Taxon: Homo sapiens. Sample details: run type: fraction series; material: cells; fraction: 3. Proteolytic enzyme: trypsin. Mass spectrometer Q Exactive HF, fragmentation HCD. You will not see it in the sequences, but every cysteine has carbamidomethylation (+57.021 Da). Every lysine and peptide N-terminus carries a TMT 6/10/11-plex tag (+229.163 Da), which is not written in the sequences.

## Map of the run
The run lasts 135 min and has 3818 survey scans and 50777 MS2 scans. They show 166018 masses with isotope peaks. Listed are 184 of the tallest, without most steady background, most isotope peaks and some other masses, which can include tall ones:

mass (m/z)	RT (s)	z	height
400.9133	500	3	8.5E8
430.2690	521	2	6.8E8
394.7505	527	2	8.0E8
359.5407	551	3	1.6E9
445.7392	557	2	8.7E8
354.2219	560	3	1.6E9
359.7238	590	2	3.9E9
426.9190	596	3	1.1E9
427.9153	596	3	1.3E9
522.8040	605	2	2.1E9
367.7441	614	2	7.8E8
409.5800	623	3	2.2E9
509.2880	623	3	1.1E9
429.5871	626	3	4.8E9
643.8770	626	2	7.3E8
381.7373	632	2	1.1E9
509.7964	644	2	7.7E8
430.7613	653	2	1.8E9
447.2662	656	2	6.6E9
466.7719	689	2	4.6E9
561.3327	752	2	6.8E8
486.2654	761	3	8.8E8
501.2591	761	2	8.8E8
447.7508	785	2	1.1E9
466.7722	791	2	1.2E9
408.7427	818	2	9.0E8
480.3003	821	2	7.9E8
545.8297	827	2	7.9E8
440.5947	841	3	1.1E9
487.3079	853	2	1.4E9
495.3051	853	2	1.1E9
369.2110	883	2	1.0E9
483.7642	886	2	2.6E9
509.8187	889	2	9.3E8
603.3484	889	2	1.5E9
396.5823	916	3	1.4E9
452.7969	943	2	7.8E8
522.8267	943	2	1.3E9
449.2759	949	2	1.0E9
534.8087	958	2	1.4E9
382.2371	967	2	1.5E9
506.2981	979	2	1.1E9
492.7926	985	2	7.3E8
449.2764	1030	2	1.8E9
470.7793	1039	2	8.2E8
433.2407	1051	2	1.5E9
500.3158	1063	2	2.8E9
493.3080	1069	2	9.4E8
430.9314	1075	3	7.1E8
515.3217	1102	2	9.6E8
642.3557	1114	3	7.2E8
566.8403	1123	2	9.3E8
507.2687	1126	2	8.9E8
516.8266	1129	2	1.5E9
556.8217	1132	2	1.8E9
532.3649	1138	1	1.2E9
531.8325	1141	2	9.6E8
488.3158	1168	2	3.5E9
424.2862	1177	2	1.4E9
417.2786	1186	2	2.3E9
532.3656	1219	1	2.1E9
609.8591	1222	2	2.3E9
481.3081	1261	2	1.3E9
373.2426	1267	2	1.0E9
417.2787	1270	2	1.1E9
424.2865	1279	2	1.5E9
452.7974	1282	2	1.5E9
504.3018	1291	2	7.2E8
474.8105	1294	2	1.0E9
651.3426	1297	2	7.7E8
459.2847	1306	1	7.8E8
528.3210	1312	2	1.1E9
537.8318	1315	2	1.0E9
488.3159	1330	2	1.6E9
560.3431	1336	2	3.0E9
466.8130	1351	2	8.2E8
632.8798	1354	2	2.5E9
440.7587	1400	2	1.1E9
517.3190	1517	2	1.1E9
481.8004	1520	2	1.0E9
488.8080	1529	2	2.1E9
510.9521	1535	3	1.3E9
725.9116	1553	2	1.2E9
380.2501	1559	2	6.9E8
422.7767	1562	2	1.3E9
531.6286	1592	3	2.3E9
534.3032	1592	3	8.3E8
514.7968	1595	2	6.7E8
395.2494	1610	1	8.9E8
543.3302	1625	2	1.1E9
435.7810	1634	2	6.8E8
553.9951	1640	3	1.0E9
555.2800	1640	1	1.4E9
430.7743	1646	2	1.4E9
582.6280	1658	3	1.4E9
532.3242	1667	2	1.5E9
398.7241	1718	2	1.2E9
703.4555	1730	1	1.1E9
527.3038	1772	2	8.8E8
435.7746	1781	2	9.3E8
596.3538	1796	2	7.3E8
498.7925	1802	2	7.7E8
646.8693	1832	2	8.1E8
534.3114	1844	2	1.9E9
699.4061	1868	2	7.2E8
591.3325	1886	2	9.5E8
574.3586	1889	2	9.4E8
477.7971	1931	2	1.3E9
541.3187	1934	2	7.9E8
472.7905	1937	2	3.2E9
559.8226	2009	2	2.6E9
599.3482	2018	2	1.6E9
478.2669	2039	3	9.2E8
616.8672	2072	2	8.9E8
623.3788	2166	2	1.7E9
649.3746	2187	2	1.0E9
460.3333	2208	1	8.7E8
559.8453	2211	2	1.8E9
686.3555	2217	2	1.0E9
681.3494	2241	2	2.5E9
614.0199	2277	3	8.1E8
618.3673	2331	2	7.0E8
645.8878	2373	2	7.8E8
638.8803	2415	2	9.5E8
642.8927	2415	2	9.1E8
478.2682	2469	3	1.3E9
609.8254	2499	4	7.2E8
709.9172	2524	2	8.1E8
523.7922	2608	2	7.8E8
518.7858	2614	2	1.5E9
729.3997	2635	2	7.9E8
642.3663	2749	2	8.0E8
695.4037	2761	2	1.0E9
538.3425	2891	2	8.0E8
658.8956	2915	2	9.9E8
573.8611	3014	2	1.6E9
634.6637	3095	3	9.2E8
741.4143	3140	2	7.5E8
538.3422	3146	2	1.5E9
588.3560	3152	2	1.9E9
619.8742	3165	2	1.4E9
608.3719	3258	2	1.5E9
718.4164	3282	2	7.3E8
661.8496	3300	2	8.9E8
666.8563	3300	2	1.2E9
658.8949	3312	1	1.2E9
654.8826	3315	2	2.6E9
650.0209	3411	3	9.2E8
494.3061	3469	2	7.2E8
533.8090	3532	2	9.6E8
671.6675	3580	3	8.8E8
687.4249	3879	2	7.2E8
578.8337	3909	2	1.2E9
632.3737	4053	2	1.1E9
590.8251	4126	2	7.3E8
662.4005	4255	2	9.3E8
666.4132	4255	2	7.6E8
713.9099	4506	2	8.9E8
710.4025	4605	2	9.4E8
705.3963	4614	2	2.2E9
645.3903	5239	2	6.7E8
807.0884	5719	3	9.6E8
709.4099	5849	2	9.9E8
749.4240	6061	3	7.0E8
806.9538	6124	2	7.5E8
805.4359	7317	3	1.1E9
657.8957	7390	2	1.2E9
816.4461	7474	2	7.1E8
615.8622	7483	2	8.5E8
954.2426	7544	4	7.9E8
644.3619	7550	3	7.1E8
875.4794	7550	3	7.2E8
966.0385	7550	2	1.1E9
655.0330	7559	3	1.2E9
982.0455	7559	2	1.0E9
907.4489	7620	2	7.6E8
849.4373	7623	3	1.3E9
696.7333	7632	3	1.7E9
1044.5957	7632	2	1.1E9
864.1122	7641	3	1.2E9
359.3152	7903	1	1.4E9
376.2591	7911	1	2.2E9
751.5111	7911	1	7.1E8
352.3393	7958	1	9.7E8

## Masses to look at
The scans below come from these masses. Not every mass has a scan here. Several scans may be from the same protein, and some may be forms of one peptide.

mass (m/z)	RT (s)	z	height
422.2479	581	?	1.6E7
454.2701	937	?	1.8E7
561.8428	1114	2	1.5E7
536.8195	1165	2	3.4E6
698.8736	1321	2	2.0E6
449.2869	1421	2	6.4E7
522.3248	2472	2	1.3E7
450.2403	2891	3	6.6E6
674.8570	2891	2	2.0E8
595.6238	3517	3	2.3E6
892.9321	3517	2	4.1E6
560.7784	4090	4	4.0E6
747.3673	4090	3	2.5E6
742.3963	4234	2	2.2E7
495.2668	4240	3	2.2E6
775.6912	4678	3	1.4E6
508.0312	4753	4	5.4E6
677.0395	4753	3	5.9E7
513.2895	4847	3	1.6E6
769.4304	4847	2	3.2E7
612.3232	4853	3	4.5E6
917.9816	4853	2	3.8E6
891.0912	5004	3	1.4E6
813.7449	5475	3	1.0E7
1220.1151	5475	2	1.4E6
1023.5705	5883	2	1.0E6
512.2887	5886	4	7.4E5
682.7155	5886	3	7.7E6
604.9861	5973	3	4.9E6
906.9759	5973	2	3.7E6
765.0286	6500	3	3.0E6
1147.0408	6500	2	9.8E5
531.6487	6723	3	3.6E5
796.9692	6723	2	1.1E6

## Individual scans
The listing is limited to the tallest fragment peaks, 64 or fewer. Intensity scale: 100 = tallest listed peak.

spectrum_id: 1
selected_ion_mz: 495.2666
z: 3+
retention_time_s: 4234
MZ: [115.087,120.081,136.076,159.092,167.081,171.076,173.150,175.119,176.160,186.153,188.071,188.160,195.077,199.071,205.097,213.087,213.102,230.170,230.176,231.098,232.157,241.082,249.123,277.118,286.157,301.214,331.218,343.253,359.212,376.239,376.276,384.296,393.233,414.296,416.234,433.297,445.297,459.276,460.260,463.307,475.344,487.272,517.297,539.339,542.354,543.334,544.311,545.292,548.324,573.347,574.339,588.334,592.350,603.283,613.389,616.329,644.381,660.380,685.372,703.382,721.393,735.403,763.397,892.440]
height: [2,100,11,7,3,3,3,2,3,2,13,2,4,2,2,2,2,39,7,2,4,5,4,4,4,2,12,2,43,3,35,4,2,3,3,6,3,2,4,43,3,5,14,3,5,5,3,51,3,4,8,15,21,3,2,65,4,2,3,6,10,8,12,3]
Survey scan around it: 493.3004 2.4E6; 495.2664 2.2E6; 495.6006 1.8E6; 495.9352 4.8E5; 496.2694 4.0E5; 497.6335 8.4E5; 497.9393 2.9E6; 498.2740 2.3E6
Sequence: EWAFEESK - very strong
Annotation: {"imm(F)": 120.081, "imm(W)": 159.092, "intact tag": 230.170, "y2++": 232.157, "int FE-CO": 249.123, "int FE": 277.118, "a1": 331.218, "b1": 359.212, "y1": 376.276, "y2-H2O": 445.297, "y2": 463.307, "a2": 517.297, "b2": 545.292, "y3-H2O": 574.339, "a3": 588.334, "y3": 592.350, "b3": 616.329, "y4-H2O": 703.382, "y4": 721.393, "a4": 735.403, "b4": 763.397, "b5": 892.440}

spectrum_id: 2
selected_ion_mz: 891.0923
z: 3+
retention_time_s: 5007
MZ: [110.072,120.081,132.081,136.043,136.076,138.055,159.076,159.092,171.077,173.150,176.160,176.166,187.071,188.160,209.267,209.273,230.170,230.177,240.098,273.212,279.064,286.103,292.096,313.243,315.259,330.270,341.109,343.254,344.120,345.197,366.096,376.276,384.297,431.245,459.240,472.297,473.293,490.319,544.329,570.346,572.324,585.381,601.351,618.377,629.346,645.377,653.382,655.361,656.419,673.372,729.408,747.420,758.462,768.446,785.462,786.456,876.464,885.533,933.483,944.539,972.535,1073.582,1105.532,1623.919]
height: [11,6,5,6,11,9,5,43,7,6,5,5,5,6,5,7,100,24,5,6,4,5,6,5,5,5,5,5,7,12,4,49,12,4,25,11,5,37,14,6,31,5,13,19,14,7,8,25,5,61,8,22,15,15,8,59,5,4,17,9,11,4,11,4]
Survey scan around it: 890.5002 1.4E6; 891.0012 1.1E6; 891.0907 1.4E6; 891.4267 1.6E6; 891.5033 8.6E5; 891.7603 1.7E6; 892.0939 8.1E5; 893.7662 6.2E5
Sequence: no reliable match

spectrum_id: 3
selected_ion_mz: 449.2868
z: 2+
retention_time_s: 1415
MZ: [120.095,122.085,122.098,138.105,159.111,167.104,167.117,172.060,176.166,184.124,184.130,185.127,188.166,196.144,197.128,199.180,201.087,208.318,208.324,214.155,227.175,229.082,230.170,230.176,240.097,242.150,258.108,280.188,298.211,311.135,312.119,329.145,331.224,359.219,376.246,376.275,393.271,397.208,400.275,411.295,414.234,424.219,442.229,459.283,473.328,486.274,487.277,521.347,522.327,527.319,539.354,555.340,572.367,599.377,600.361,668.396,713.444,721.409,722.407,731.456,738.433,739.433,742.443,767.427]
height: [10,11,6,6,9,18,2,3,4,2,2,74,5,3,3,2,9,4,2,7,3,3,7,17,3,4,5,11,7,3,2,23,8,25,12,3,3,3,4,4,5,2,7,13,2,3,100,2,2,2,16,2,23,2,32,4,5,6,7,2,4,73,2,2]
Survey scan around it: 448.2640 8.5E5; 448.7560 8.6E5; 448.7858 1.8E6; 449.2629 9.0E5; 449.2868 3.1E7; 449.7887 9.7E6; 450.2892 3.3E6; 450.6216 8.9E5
Sequence: none found

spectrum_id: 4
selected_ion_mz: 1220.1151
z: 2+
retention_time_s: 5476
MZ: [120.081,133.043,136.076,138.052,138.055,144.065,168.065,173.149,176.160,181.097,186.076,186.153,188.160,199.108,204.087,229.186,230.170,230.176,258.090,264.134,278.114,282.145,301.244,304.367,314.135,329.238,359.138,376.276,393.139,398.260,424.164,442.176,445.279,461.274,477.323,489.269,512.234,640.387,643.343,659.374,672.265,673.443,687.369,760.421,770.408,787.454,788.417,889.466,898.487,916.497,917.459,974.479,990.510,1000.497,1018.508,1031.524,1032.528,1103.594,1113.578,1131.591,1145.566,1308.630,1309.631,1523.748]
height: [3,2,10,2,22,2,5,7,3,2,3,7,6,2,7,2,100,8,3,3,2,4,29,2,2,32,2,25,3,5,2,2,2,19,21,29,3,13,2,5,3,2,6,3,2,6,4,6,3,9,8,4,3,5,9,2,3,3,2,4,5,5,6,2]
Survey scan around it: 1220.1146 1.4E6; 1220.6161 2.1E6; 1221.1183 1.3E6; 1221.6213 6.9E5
Sequence: VCPTTETIYNDEFYTK - very strong
Annotation: {"imm(F)": 120.081, "imm(C(cam))": 133.043, "imm(Y)": 136.076, "int PT-H2O": 181.097, "int PT": 199.108, "intact tag": 230.170, "int CP": 258.090, "int YN": 278.114, "a1": 301.244, "b1": 329.238, "int CPT": 359.138, "y1": 376.276, "int YND": 393.139, "a2": 461.274, "y2": 477.323, "b2": 489.269, "y3": 640.387, "a4": 659.374, "b4": 687.369, "a5": 760.421, "b5-H2O": 770.408, "y4": 787.454, "b5": 788.417, "a6": 889.466, "y5-H2O": 898.487, "y5": 916.497, "b6": 917.459, "a7": 990.510, "b7-H2O": 1000.497, "b7": 1018.508, "y6": 1031.524, "y6 M+1": 1032.528, "a8": 1103.594, "b8-H2O": 1113.578, "b8": 1131.591, "y7": 1145.566, "y8": 1308.630, "y8 M+1": 1309.631}

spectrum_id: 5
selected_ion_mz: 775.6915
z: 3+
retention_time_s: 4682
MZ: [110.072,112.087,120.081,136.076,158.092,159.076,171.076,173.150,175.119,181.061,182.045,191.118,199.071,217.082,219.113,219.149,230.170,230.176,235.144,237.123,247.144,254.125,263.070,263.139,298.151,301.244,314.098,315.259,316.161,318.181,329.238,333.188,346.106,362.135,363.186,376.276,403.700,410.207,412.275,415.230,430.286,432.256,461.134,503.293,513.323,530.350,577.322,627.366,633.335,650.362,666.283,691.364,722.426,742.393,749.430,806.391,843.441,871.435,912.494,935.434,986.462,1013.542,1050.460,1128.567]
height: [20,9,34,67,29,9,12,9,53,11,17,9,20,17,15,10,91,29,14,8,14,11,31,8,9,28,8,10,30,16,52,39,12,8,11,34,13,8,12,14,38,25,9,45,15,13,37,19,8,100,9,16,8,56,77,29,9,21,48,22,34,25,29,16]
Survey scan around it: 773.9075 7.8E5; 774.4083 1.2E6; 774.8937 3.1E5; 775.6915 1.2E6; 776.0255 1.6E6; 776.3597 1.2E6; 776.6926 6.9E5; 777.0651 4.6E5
Sequence: VTM[Oxidation]NDEDM[Oxidation]DTYVFAVGTR - very strong
Annotation: {"imm(R-NH3)": 112.087, "imm(F)": 120.081, "imm(Y)": 136.076, "y1-NH3": 158.092, "int GT": 159.076, "y1": 175.119, "int FA-CO": 191.118, "int DT-H2O": 199.071, "int DT": 217.082, "int FA": 219.113, "int VF-CO": 219.149, "intact tag": 230.170, "int YV-CO": 235.144, "int VF": 247.144, "int DM[Oxidation]": 263.070, "int YV": 263.139, "a1": 301.244, "y3-NH3": 316.161, "int VFA": 318.181, "b1": 329.238, "y3": 333.188, "int YVF": 410.207, "b2-H2O": 412.275, "y4-NH3": 415.230, "b2": 430.286, "y4": 432.256, "y5": 503.293, "b3-CH4SO": 513.323, "b3": 577.322, "b4-CH4SO": 627.366, "y6-NH3": 633.335, "y6": 650.362, "y17+++": 666.283, "b4": 691.364, "b5-CH4SO": 742.393, "y7": 749.430, "b5": 806.391, "b6-CH4SO": 871.435, "y8": 912.494, "b6": 935.434, "b7-CH4SO": 986.462, "y9": 1013.542, "b7": 1050.460, "y10": 1128.567}

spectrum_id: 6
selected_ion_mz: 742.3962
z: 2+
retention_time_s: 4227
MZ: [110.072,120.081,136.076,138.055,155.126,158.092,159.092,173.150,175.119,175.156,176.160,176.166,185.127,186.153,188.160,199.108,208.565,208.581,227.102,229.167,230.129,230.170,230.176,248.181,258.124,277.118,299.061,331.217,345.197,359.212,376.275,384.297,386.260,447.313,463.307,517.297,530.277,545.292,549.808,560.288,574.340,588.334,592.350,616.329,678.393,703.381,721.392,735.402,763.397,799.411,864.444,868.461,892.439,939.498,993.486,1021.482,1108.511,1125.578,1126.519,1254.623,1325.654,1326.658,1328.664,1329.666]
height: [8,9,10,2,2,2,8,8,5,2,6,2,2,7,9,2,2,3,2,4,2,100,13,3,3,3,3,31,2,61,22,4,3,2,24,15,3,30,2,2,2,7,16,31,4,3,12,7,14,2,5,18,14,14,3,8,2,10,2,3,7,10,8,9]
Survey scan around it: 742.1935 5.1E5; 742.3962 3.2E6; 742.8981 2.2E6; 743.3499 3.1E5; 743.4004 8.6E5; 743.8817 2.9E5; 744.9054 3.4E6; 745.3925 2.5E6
Same neutral mass as scan 1, at another charge and at about the same time. Shared peaks include that scan's b2, b3, b4, b5, y1, y2, y3 and y4.
Sequence: EWAFEESK - very strong
Annotation: {"imm(F)": 120.081, "imm(W)": 159.092, "int WA-CO": 230.129, "intact tag": 230.170, "int WA": 258.124, "int FE": 277.118, "a1": 331.217, "b1": 359.212, "y1": 376.275, "y2": 463.307, "a2": 517.297, "b2": 545.292, "y3-H2O": 574.340, "a3": 588.334, "y3": 592.350, "b3": 616.329, "y4-H2O": 703.381, "y4": 721.392, "a4": 735.402, "b4": 763.397, "a5": 864.444, "y5": 868.461, "b5": 892.439, "y6": 939.498, "a6": 993.486, "b6": 1021.482, "b7": 1108.511, "y7": 1125.578}

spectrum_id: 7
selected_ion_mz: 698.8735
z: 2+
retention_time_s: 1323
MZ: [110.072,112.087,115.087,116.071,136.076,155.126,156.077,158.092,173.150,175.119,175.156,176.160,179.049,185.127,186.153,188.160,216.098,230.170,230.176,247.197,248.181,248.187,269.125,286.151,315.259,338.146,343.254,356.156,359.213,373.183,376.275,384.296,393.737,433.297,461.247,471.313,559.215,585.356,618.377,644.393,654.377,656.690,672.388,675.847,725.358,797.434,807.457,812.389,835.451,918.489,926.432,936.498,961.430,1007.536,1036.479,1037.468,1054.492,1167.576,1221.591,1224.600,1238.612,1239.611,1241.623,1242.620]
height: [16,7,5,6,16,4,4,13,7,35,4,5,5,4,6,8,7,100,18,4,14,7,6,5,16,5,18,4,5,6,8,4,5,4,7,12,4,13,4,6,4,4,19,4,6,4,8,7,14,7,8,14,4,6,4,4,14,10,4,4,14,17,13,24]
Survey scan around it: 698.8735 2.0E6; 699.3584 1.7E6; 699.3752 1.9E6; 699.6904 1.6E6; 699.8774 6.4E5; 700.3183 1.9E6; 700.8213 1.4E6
Sequence: LQNSYTASQR - very strong
Annotation: {"imm(R-NH3)": 112.087, "imm(Y)": 136.076, "y1-NH3": 158.092, "y1": 175.119, "intact tag": 230.170, "y2-NH3": 286.151, "a1": 315.259, "b1": 343.254, "y3-NH3": 373.183, "y4": 461.247, "b2": 471.313, "b3": 585.356, "a4": 644.393, "b4-H2O": 654.377, "b4": 672.388, "y6": 725.358, "a5": 807.457, "y7": 812.389, "b5": 835.451, "b6-H2O": 918.489, "y8": 926.432, "b6": 936.498, "b7": 1007.536, "y9-H2O": 1036.479, "y9-NH3": 1037.468, "y9": 1054.492}

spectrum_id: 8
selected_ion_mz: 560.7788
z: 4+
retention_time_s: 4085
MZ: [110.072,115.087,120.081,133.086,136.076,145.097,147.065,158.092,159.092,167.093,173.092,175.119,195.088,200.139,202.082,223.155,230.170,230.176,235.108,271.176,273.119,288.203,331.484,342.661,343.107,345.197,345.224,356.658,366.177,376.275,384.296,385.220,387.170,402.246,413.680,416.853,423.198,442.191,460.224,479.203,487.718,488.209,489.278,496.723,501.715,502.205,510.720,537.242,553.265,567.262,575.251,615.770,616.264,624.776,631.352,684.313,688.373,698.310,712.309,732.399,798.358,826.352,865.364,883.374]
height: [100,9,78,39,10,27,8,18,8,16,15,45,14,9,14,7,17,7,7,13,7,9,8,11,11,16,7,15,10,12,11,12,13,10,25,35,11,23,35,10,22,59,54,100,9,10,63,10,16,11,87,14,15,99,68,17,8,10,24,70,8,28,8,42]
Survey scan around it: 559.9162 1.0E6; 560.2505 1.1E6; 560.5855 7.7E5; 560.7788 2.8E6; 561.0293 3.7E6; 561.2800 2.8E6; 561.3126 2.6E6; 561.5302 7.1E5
Sequence: DDDHNGHIDFITAASNLR - very strong
Annotation: {"imm(H)": 110.072, "imm(F)": 120.081, "int TA-CO": 145.097, "y1-NH3": 158.092, "int GH-CO": 167.093, "int TA": 173.092, "y1": 175.119, "int GH": 195.088, "int SN": 202.082, "intact tag": 230.170, "y2-NH3": 271.176, "int ASN": 273.119, "y2": 288.203, "b1": 345.197, "b4++": 356.658, "int HID": 366.177, "y3-NH3": 385.220, "y3": 402.246, "b5++": 413.680, "b9+++": 416.853, "int GHID": 423.198, "b6++": 442.191, "b2": 460.224, "y4": 489.278, "b7-H2O++": 501.715, "b7-NH3++": 502.205, "b7++": 510.720, "b8++": 567.262, "b3": 575.251, "b9-H2O++": 615.770, "b9-NH3++": 616.264, "b9++": 624.776, "y6": 631.352, "a4": 684.313, "b10++": 698.310, "b4": 712.309, "y7": 732.399, "a5": 798.358, "b5": 826.352, "b6-H2O": 865.364, "b6": 883.374}

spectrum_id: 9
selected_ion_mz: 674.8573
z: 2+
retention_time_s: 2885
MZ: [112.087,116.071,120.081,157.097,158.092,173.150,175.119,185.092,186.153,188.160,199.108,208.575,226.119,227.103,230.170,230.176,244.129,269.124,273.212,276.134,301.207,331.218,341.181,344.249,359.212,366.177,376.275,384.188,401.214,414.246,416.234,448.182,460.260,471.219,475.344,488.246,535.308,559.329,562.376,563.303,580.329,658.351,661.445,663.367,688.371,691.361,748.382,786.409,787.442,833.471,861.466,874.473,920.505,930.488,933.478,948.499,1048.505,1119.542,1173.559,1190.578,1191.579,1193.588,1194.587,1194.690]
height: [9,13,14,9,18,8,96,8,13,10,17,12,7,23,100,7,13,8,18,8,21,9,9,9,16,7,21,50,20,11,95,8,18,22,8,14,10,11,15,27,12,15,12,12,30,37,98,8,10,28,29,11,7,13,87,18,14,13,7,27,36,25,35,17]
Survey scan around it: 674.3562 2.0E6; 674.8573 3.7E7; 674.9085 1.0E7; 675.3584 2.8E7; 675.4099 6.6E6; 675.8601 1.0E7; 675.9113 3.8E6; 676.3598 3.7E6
Sequence: ADFQGISPER - very strong
Annotation: {"imm(R-NH3)": 112.087, "imm(F)": 120.081, "int SP-CO": 157.097, "y1-NH3": 158.092, "y1": 175.119, "int SP": 185.092, "int PE-CO": 199.108, "int PE": 227.103, "intact tag": 230.170, "a1": 273.212, "int FQ": 276.134, "b1": 301.207, "y3-NH3": 384.188, "y3": 401.214, "b2": 416.234, "int DFQG": 448.182, "y4-NH3": 471.219, "y4": 488.246, "a3": 535.308, "b3": 563.303, "y6": 658.351, "a4": 663.367, "b4": 691.361, "b5": 748.382, "y7": 786.409, "a6": 833.471, "b6": 861.466, "a7": 920.505, "b7-H2O": 930.488, "y8": 933.478, "b7": 948.499, "y9": 1048.505}

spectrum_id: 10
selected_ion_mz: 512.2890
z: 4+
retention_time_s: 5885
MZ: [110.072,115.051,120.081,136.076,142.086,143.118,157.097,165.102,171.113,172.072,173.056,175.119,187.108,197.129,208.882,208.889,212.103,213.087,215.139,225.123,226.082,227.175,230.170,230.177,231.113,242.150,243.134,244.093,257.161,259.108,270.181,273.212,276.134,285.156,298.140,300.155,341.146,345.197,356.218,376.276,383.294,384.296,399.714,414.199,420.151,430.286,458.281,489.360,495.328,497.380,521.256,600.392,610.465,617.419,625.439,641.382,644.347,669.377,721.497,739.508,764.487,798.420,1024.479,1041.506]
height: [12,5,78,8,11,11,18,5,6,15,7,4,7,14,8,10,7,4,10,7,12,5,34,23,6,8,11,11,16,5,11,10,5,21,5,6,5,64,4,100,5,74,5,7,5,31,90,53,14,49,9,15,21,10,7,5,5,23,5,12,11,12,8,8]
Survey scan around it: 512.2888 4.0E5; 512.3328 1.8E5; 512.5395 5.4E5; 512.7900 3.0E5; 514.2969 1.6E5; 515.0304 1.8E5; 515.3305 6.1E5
Sequence: DIPNENELQFQIK - very strong
Annotation: {"imm(F)": 120.081, "int PN": 212.103, "int EL-CO": 215.139, "int EL-H2O": 225.123, "int NE-H2O": 226.082, "intact tag": 230.170, "int LQ": 242.150, "int EL": 243.134, "int NE": 244.093, "int QF": 276.134, "int PNE": 341.146, "b1": 345.197, "y1": 376.276, "a2": 430.286, "b2": 458.281, "y2": 489.360, "y3-NH3": 600.392, "y3": 617.419, "a4": 641.382, "b4": 669.377, "y4": 764.487, "b5": 798.420, "b7-NH3": 1024.479, "b7": 1041.506}

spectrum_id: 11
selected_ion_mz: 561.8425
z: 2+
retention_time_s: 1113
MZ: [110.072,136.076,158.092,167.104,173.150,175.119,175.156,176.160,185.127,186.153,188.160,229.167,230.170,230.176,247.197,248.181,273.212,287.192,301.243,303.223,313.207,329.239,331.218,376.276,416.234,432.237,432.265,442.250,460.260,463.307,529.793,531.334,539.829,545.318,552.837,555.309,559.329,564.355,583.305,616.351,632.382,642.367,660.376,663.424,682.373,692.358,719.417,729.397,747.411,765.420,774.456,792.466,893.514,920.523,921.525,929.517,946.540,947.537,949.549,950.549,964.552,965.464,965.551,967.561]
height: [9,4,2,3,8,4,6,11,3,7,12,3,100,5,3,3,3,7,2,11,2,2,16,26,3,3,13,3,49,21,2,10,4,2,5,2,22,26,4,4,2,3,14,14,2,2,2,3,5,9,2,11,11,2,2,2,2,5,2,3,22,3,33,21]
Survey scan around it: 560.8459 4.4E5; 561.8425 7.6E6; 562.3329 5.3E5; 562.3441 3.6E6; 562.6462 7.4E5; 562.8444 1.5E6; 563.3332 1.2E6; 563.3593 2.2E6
Sequence: none found

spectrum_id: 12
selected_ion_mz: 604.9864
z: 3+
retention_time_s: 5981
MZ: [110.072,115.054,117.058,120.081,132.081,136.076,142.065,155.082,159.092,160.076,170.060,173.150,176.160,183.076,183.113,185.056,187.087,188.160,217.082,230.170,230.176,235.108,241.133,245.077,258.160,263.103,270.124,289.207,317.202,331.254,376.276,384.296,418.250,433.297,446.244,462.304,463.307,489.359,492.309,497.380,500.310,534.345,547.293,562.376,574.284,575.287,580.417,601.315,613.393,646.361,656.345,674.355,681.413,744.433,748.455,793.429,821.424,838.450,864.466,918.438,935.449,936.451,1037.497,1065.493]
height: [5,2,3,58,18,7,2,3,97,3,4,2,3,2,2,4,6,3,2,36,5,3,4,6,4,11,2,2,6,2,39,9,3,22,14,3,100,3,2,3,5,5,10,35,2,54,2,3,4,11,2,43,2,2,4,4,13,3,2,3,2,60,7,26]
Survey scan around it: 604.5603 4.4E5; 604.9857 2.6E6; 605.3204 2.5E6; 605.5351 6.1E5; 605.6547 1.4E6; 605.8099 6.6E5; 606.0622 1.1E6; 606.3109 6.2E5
Sequence: SEEVFDEWVSK - very strong
Annotation: {"imm(F)": 120.081, "imm(W)": 159.092, "int DE-CO": 217.082, "intact tag": 230.170, "int FD-CO": 235.108, "int DE": 245.077, "int FD": 263.103, "a1": 289.207, "b1": 317.202, "y1": 376.276, "a2": 418.250, "b2": 446.244, "y2": 463.307, "a3": 547.293, "y3": 562.376, "b3": 575.287, "a4": 646.361, "b4-H2O": 656.345, "b4": 674.355, "y4": 748.455, "a5": 793.429, "b5": 821.424, "b6-H2O": 918.438, "b6": 936.451, "a7": 1037.497, "b7": 1065.493}

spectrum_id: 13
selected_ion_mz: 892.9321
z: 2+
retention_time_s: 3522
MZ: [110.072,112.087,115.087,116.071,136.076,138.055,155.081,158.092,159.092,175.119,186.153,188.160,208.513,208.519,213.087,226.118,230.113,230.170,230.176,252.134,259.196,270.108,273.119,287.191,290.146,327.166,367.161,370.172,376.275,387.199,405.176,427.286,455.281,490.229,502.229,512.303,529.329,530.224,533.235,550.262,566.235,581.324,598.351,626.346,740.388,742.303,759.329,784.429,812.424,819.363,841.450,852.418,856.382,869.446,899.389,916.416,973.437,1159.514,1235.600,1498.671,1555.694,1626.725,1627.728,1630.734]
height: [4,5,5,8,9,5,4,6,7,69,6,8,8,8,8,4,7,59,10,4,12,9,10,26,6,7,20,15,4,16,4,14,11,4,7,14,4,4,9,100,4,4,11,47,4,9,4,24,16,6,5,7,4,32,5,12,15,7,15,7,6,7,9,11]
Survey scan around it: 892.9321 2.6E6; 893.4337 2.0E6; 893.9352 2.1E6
Sequence: GPAGNWGPPGDYPDR - very strong
Annotation: {"imm(R-NH3)": 112.087, "imm(Y)": 136.076, "int GP": 155.081, "y1-NH3": 158.092, "imm(W)": 159.092, "y1": 175.119, "int PD": 213.087, "int PAG": 226.118, "intact tag": 230.170, "int GPP": 252.134, "a1": 259.196, "int PGD": 270.108, "y2-NH3": 273.119, "b1": 287.191, "y2": 290.146, "int PPGD": 367.161, "y3-NH3": 370.172, "y3": 387.199, "a3": 427.286, "b3": 455.281, "b4": 512.303, "int PPGDY": 530.224, "y4-NH3": 533.235, "y4": 550.262, "a5": 598.351, "b5": 626.346, "a6": 784.429, "b6": 812.424, "y7": 819.363, "a7": 841.450, "b7-NH3": 852.418, "b7": 869.446, "y8-NH3": 899.389, "y8": 916.416, "y9": 973.437, "y10": 1159.514, "b11": 1235.600, "y14": 1498.671}

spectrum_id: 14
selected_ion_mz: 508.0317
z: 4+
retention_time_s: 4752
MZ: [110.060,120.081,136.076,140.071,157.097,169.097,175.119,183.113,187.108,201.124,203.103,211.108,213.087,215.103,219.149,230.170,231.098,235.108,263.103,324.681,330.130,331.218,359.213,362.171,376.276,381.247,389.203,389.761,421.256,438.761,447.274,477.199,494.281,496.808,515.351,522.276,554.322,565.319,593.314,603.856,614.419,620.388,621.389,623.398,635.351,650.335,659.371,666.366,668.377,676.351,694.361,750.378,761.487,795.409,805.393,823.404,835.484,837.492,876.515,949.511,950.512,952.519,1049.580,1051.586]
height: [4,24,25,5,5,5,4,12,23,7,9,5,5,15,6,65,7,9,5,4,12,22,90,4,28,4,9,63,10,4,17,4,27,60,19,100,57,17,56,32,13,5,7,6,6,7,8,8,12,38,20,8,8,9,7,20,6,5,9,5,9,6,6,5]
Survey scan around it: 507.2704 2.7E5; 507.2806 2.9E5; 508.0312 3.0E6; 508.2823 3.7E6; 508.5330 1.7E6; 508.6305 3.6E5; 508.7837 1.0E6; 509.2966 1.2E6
Sequence: EYATEVDVDFVRK - very strong
Annotation: {"imm(F)": 120.081, "imm(Y)": 136.076, "int VD-CO": 187.108, "int TE-CO": 203.103, "int TE-H2O": 213.087, "int VD": 215.103, "intact tag": 230.170, "int TE": 231.098, "int YA": 235.108, "int DF": 263.103, "int DVD": 330.130, "a1": 331.218, "b1": 359.213, "int VDF": 362.171, "y1": 376.276, "y4-NH3++": 381.247, "y4++": 389.761, "y5-NH3++": 438.761, "y5++": 447.274, "int DVDF": 477.199, "a2": 494.281, "y6++": 496.808, "y2-NH3": 515.351, "b2": 522.276, "y7++": 554.322, "a3": 565.319, "b3": 593.314, "y8++": 603.856, "y3-NH3": 614.419, "y9-H2O++": 659.371, "a4": 666.366, "y9++": 668.377, "b4-H2O": 676.351, "b4": 694.361, "y4-NH3": 761.487, "a5": 795.409, "b5-H2O": 805.393, "b5": 823.404, "y5-NH3": 876.515}

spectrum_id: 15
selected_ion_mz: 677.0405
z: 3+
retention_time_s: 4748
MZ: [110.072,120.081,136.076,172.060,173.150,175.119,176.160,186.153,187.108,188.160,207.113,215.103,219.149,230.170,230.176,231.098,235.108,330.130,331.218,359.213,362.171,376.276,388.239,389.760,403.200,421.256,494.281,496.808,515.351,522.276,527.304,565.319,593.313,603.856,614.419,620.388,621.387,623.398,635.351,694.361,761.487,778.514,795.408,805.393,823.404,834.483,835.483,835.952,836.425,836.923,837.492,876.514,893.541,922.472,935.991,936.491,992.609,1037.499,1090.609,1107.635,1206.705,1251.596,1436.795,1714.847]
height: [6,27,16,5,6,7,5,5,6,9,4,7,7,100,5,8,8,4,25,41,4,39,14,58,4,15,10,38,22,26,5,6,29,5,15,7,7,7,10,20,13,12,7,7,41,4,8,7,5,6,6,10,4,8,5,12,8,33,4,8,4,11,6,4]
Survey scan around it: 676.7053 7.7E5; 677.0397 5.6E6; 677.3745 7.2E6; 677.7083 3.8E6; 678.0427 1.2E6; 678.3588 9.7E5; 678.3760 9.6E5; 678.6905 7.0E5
The same neutral mass as scan 14, at another charge and at about the same time. Shared peaks include that scan's b2, b3, b4, b5, y1, y4++, y6++ and y8++.
Sequence: EYATEVDVDFVRK - very strong
Annotation: {"imm(F)": 120.081, "imm(Y)": 136.076, "int VD-CO": 187.108, "int YA-CO": 207.113, "int VD": 215.103, "intact tag": 230.170, "int TE": 231.098, "int YA": 235.108, "int DVD": 330.130, "a1": 331.218, "b1": 359.213, "int VDF": 362.171, "y1": 376.276, "y4++": 389.760, "a2": 494.281, "y6++": 496.808, "y2-NH3": 515.351, "b2": 522.276, "a3": 565.319, "b3": 593.313, "y8++": 603.856, "y3-NH3": 614.419, "b4": 694.361, "y4-NH3": 761.487, "y4": 778.514, "a5": 795.408, "b5-H2O": 805.393, "b5": 823.404, "y12++": 835.952, "y5-NH3": 876.514, "y5": 893.541, "b6": 922.472, "y6": 992.609, "b7": 1037.499, "y7-NH3": 1090.609, "y7": 1107.635, "y8": 1206.705, "b9": 1251.596, "y10": 1436.795}

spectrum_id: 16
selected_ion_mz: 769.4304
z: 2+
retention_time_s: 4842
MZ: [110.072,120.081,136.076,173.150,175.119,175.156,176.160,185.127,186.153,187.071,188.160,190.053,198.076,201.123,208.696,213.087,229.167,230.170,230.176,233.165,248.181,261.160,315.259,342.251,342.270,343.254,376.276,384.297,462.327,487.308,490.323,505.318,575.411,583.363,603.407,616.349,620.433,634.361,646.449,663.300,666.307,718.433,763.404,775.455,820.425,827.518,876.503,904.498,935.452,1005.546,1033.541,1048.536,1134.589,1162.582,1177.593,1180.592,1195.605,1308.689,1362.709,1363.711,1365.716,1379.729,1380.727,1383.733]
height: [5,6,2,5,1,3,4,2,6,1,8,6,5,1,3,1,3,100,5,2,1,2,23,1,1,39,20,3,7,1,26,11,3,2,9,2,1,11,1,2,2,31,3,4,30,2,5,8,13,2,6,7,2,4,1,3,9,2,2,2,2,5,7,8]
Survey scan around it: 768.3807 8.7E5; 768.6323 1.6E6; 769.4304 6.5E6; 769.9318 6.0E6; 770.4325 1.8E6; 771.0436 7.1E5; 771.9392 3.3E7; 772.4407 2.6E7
Sequence: LFLDGEEEK - very strong
Annotation: {"imm(F)": 120.081, "int GE": 187.071, "intact tag": 230.170, "int FL-CO": 233.165, "int FL": 261.160, "a1": 315.259, "b1": 343.254, "y1": 376.276, "a2": 462.327, "y2-H2O": 487.308, "b2": 490.323, "y2": 505.318, "a3": 575.411, "b3": 603.407, "y3-H2O": 616.349, "y3": 634.361, "b4": 718.433, "y4": 763.404, "b5": 775.455, "y5": 820.425, "a6": 876.503, "b6": 904.498, "y6": 935.452, "a7": 1005.546, "b7": 1033.541, "y7": 1048.536, "a8": 1134.589, "b8": 1162.582, "y8-H2O": 1177.593, "y8": 1195.605}

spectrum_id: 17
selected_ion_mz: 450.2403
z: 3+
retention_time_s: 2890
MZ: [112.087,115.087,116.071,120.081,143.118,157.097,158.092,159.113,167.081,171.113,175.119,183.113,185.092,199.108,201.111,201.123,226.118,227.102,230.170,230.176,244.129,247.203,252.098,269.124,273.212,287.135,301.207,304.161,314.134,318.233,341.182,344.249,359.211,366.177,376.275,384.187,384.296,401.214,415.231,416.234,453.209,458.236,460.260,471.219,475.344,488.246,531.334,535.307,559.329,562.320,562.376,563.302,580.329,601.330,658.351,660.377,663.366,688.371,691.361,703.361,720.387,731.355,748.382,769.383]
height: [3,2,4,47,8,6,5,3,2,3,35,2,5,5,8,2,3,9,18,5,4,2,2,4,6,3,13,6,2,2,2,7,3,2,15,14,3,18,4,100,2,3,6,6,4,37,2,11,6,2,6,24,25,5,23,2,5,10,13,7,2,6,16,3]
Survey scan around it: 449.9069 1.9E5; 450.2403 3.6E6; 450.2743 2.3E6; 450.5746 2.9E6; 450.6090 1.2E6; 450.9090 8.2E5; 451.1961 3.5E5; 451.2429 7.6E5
The same neutral mass as scan 9, in a different charge state and at about the same time. Recurring here: scan 9's b2, b3, b4, b5, y1, y3, y4 and y6.
Sequence: ADFQGISPER - very strong
Annotation: {"imm(R-NH3)": 112.087, "imm(F)": 120.081, "int GI-CO": 143.118, "int SP-CO": 157.097, "y1-NH3": 158.092, "int SP-H2O": 167.081, "int GI": 171.113, "y1": 175.119, "int IS-H2O": 183.113, "int SP": 185.092, "int PE-CO": 199.108, "y3++": 201.111, "int IS": 201.123, "int PE": 227.102, "intact tag": 230.170, "a1": 273.212, "y2-NH3": 287.135, "b1": 301.207, "y2": 304.161, "int SPE": 314.134, "y3-NH3": 384.187, "y3": 401.214, "b2": 416.234, "y8-H2O++": 458.236, "y4-NH3": 471.219, "y4": 488.246, "a3": 535.307, "b3": 563.302, "y5": 601.330, "y6": 658.351, "a4": 663.366, "b4": 691.361, "a5": 720.387, "b5-NH3": 731.355, "b5": 748.382, "y7-NH3": 769.383}

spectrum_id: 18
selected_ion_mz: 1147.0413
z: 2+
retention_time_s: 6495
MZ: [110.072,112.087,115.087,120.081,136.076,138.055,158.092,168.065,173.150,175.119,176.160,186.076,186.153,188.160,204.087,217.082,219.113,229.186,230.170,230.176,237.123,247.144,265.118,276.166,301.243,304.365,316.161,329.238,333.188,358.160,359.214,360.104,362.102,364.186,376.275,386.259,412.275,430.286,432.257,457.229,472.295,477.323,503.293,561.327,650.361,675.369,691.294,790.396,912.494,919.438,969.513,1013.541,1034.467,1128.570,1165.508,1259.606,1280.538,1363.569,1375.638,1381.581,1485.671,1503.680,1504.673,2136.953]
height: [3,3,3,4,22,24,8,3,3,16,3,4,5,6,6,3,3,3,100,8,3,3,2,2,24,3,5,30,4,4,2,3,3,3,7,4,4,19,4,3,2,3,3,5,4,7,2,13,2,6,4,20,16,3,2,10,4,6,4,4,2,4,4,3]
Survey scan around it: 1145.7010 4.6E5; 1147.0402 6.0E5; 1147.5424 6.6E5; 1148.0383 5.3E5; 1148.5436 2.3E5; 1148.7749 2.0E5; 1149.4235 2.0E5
Relative to scan 5, the neutral mass is about 31.98 Da lighter. Recurring here: that scan's y1, y3, y4, y5, y6, y8, y9 and y10.
Sequence: VTMNDEDMDTYVFAVGTR - very strong
Annotation: {"imm(R-NH3)": 112.087, "imm(F)": 120.081, "imm(Y)": 136.076, "y1-NH3": 158.092, "y1": 175.119, "int DT": 217.082, "int FA": 219.113, "intact tag": 230.170, "int TY-CO": 237.123, "int VF": 247.144, "int TY": 265.118, "y2": 276.166, "a1": 301.243, "y3-NH3": 316.161, "b1": 329.238, "y3": 333.188, "int DED": 360.104, "int DMD": 362.102, "int TYV": 364.186, "b2-H2O": 412.275, "b2": 430.286, "y4": 432.257, "y5": 503.293, "b3": 561.327, "y6": 650.361, "b4": 675.369, "b5": 790.396, "y8": 912.494, "b6": 919.438, "y9": 1013.541, "b7": 1034.467, "y10": 1128.570, "b8": 1165.508, "y11": 1259.606, "b9": 1280.538, "b10-H2O": 1363.569, "b10": 1381.581, "y13-H2O": 1485.671, "y13": 1503.680, "y13 M+1": 1504.673}

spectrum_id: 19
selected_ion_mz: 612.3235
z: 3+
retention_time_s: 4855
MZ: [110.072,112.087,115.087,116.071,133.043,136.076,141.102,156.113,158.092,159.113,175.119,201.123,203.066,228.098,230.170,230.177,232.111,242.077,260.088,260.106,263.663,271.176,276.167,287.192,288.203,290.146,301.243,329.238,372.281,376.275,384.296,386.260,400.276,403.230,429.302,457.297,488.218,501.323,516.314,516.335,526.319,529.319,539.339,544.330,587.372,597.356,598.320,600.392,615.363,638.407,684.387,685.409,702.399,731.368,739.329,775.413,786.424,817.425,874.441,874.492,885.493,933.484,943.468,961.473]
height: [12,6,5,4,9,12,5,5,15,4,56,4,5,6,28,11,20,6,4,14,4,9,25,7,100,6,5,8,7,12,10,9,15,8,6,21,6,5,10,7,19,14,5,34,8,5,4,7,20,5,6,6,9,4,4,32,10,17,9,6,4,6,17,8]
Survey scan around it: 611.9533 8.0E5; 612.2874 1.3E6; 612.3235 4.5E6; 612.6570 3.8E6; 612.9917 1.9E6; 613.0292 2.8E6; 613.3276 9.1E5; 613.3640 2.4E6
Sequence: VGASASDGSVCVLDLR - very strong
Annotation: {"imm(R-NH3)": 112.087, "imm(C(cam))": 133.043, "y1-NH3": 158.092, "y1": 175.119, "int SD": 203.066, "intact tag": 230.170, "int VC-CO": 232.111, "int SDG-H2O": 242.077, "int SDG": 260.088, "int VC": 260.106, "y2-NH3": 271.176, "y2": 288.203, "a1": 301.243, "b1": 329.238, "b2": 386.260, "y3": 403.230, "a3": 429.302, "b3": 457.297, "int CVLD": 488.218, "y4": 516.314, "a4": 516.335, "b4-H2O": 526.319, "b4": 544.330, "a5": 587.372, "b5-H2O": 597.356, "b5": 615.363, "b6-H2O": 684.387, "b6": 702.399, "y6": 775.413, "b7": 817.425, "b8": 874.441, "a9": 933.484, "b9-H2O": 943.468, "b9": 961.473}

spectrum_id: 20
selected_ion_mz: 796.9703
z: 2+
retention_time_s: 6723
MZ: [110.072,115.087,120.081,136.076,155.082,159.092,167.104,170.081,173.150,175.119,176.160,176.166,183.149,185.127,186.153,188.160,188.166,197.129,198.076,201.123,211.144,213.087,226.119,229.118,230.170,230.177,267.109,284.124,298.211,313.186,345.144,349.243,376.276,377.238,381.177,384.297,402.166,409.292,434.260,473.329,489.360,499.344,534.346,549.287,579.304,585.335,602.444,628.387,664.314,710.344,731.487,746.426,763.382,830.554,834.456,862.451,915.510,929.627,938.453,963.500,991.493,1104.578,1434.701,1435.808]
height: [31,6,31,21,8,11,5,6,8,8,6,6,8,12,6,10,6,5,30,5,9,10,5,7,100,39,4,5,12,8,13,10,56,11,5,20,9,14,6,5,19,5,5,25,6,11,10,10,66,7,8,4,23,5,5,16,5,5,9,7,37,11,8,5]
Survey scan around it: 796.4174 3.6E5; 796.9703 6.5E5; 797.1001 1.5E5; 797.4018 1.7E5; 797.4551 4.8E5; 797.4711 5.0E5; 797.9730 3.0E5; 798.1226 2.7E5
Sequence: FGDDVVEIIK - very strong
Annotation: {"imm(F)": 120.081, "intact tag": 230.170, "a1": 349.243, "y1": 376.276, "b1": 377.238, "b2": 434.260, "y2": 489.360, "b3": 549.287, "y3": 602.444, "b4": 664.314, "y4": 731.487, "b5": 763.382, "y5": 830.554, "a6": 834.456, "b6": 862.451, "y6": 929.627, "a7": 963.500, "b7": 991.493, "b8": 1104.578}

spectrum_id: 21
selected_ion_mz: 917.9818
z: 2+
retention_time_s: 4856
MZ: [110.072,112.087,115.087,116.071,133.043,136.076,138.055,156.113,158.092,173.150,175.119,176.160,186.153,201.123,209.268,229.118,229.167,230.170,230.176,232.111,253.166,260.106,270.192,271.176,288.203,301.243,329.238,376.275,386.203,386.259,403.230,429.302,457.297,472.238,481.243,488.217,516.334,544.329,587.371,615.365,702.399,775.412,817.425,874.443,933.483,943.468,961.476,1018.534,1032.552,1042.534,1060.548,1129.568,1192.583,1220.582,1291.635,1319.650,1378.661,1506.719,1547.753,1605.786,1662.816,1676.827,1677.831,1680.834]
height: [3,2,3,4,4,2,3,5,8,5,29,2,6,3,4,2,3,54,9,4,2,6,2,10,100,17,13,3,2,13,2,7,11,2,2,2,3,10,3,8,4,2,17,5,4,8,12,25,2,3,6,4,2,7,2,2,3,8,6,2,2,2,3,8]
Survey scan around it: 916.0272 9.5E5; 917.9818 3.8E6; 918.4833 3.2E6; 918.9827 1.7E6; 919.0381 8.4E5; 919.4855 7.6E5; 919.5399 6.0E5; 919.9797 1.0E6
Same neutral mass as scan 19, at another charge and at about the same time. Shared peaks include that scan's b6, b7, b8, b9, y1, y2, y3 and y6.
Sequence: VGASASDGSVCVLDLR - very strong
Annotation: {"imm(R-NH3)": 112.087, "imm(C(cam))": 133.043, "y1-NH3": 158.092, "y1": 175.119, "int LD-CO": 201.123, "int LD": 229.118, "intact tag": 230.170, "int VC-CO": 232.111, "int VC": 260.106, "y2-H2O": 270.192, "y2-NH3": 271.176, "y2": 288.203, "a1": 301.243, "b1": 329.238, "y3-NH3": 386.203, "b2": 386.259, "y3": 403.230, "a3": 429.302, "b3": 457.297, "int CVLD": 488.217, "a4": 516.334, "b4": 544.329, "a5": 587.371, "b5": 615.365, "b6": 702.399, "y6": 775.412, "b7": 817.425, "b8": 874.443, "a9": 933.483, "b9-H2O": 943.468, "b9": 961.476, "y9": 1018.534, "a10": 1032.552, "b10-H2O": 1042.534, "b10": 1060.548, "a11": 1192.583, "b11": 1220.582, "y12": 1291.635, "b12": 1319.650, "y13": 1378.661, "y15": 1506.719, "b14": 1547.753}

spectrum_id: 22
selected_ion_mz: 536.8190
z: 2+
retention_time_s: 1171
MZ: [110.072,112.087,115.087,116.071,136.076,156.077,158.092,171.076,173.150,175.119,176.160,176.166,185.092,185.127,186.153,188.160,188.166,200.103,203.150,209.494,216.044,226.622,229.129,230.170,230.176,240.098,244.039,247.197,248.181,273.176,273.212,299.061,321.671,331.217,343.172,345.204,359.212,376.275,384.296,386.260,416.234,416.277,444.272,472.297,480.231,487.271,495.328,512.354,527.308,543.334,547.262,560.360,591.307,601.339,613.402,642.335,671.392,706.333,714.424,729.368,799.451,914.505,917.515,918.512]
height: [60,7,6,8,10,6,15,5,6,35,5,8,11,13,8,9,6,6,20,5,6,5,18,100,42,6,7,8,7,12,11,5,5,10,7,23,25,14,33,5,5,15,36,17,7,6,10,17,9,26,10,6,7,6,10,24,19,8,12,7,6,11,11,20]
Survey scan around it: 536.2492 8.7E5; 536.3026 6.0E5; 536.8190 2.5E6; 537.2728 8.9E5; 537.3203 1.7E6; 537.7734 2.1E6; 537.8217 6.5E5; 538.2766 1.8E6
Sequence: ELAQQVR - strong; EIVNNVR - very weak
The fragments do not clearly separate these candidates.
Annotation (top candidate): {"imm(R-NH3)": 112.087, "y1-NH3": 158.092, "y1": 175.119, "intact tag": 230.170, "a1": 331.217, "b1": 359.212, "b2": 472.297, "b3": 543.334, "y5": 601.339, "b4": 671.392, "y6": 714.424, "b5": 799.451}

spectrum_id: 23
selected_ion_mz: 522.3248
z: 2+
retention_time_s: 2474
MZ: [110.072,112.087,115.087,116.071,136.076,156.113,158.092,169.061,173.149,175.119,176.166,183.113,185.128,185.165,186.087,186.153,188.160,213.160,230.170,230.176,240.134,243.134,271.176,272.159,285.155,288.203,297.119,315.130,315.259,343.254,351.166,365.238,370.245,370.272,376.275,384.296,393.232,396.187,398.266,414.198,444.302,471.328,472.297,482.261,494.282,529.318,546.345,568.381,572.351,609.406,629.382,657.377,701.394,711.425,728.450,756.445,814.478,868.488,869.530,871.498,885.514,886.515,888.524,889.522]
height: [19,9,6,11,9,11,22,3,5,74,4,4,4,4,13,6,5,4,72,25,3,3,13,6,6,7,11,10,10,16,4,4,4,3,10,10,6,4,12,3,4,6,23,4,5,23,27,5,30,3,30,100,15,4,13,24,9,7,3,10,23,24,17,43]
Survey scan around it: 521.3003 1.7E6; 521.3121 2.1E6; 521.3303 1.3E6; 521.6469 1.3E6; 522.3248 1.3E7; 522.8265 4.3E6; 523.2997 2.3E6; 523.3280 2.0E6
Sequence: LEGQVLR - very strong
Annotation: {"imm(R-NH3)": 112.087, "y1-NH3": 158.092, "y1": 175.119, "int VL-CO": 185.165, "int GQ": 186.087, "int VL": 213.160, "intact tag": 230.170, "y2-NH3": 271.176, "int GQV": 285.155, "y2": 288.203, "int EGQ-H2O": 297.119, "int EGQ": 315.130, "a1": 315.259, "b1": 343.254, "y3-NH3": 370.245, "int EGQV": 414.198, "a2": 444.302, "b2": 472.297, "b3": 529.318, "y5": 572.351, "a4": 629.382, "b4": 657.377, "y6": 701.394, "a5": 728.450, "b5": 756.445, "b6": 869.530}

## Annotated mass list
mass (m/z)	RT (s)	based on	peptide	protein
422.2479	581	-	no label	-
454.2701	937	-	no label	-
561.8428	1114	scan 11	no label	-
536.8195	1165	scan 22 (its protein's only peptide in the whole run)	ELAQQVR	DDX28 (rests on one peptide)
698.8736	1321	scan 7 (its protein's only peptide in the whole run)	LQNSYTASQR	TJAP1 (rests on one peptide)
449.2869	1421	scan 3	no label	-
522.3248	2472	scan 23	LEGQVLR	LRRFIP2
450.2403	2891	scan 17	ADFQGISPER	DAD1
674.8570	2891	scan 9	ADFQGISPER	DAD1
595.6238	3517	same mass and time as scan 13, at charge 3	GPAGNWGPPGDYPDR	PRRC2A
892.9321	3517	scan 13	GPAGNWGPPGDYPDR	PRRC2A
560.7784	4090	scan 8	DDDHNGHIDFITAASNLR	UBA6
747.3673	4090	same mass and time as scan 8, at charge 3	DDDHNGHIDFITAASNLR	UBA6
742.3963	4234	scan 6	EWAFEESK	AASDHPPT
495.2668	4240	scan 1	EWAFEESK	AASDHPPT
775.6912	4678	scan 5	VTM[Oxidation]NDEDM[Oxidation]DTYVFAVGTR	CCDC47
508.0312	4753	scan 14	EYATEVDVDFVRK	AP2B1 (or a close relative)
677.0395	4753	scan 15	EYATEVDVDFVRK	AP2B1 (or a close relative)
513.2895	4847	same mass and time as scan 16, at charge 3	LFLDGEEEK	AASDHPPT
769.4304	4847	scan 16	LFLDGEEEK	AASDHPPT
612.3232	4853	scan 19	VGASASDGSVCVLDLR	TBL1XR1 (or a close relative)
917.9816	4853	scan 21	VGASASDGSVCVLDLR	TBL1XR1 (or a close relative)
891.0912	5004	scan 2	no label	-
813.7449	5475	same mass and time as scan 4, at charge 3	VCPTTETIYNDEFYTK	UBA6
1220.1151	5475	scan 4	VCPTTETIYNDEFYTK	UBA6
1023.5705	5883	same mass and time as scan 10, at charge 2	DIPNENELQFQIK	AP2B1
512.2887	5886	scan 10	DIPNENELQFQIK	AP2B1
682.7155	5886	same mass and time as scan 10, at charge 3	DIPNENELQFQIK	AP2B1
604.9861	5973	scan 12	SEEVFDEWVSK	OSBPL3
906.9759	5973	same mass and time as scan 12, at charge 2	SEEVFDEWVSK	OSBPL3
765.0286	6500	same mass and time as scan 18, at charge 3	VTMNDEDMDTYVFAVGTR	CCDC47
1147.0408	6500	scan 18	VTMNDEDMDTYVFAVGTR	CCDC47
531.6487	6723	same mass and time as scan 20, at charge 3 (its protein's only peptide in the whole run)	FGDDVVEIIK	DOCK6 (rests on one peptide)
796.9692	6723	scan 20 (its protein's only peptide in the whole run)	FGDDVVEIIK	DOCK6 (rests on one peptide)

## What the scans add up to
- Scans 1, 6 and 16: 2 peptides of L-aminoadipate-semialdehyde dehydrogenase-phosphopantetheinyl transferase (AASDHPPT, Q9NRN7). These scans cover residues 218-234 of its 309 residues.
- Scans 4 and 8: 2 peptides of Ubiquitin-like modifier-activating enzyme 6 (UBA6, A0AVT1). These scans cover residues 545-560 and 852-869 of its 1052 residues.
- Scans 10, 14 and 15: 2 peptides of AP-2 complex subunit beta (AP2B1, P63010). These scans cover residues 360-372 and 843-855 of its 937 residues. 1 of the peptides could also come from a close relative.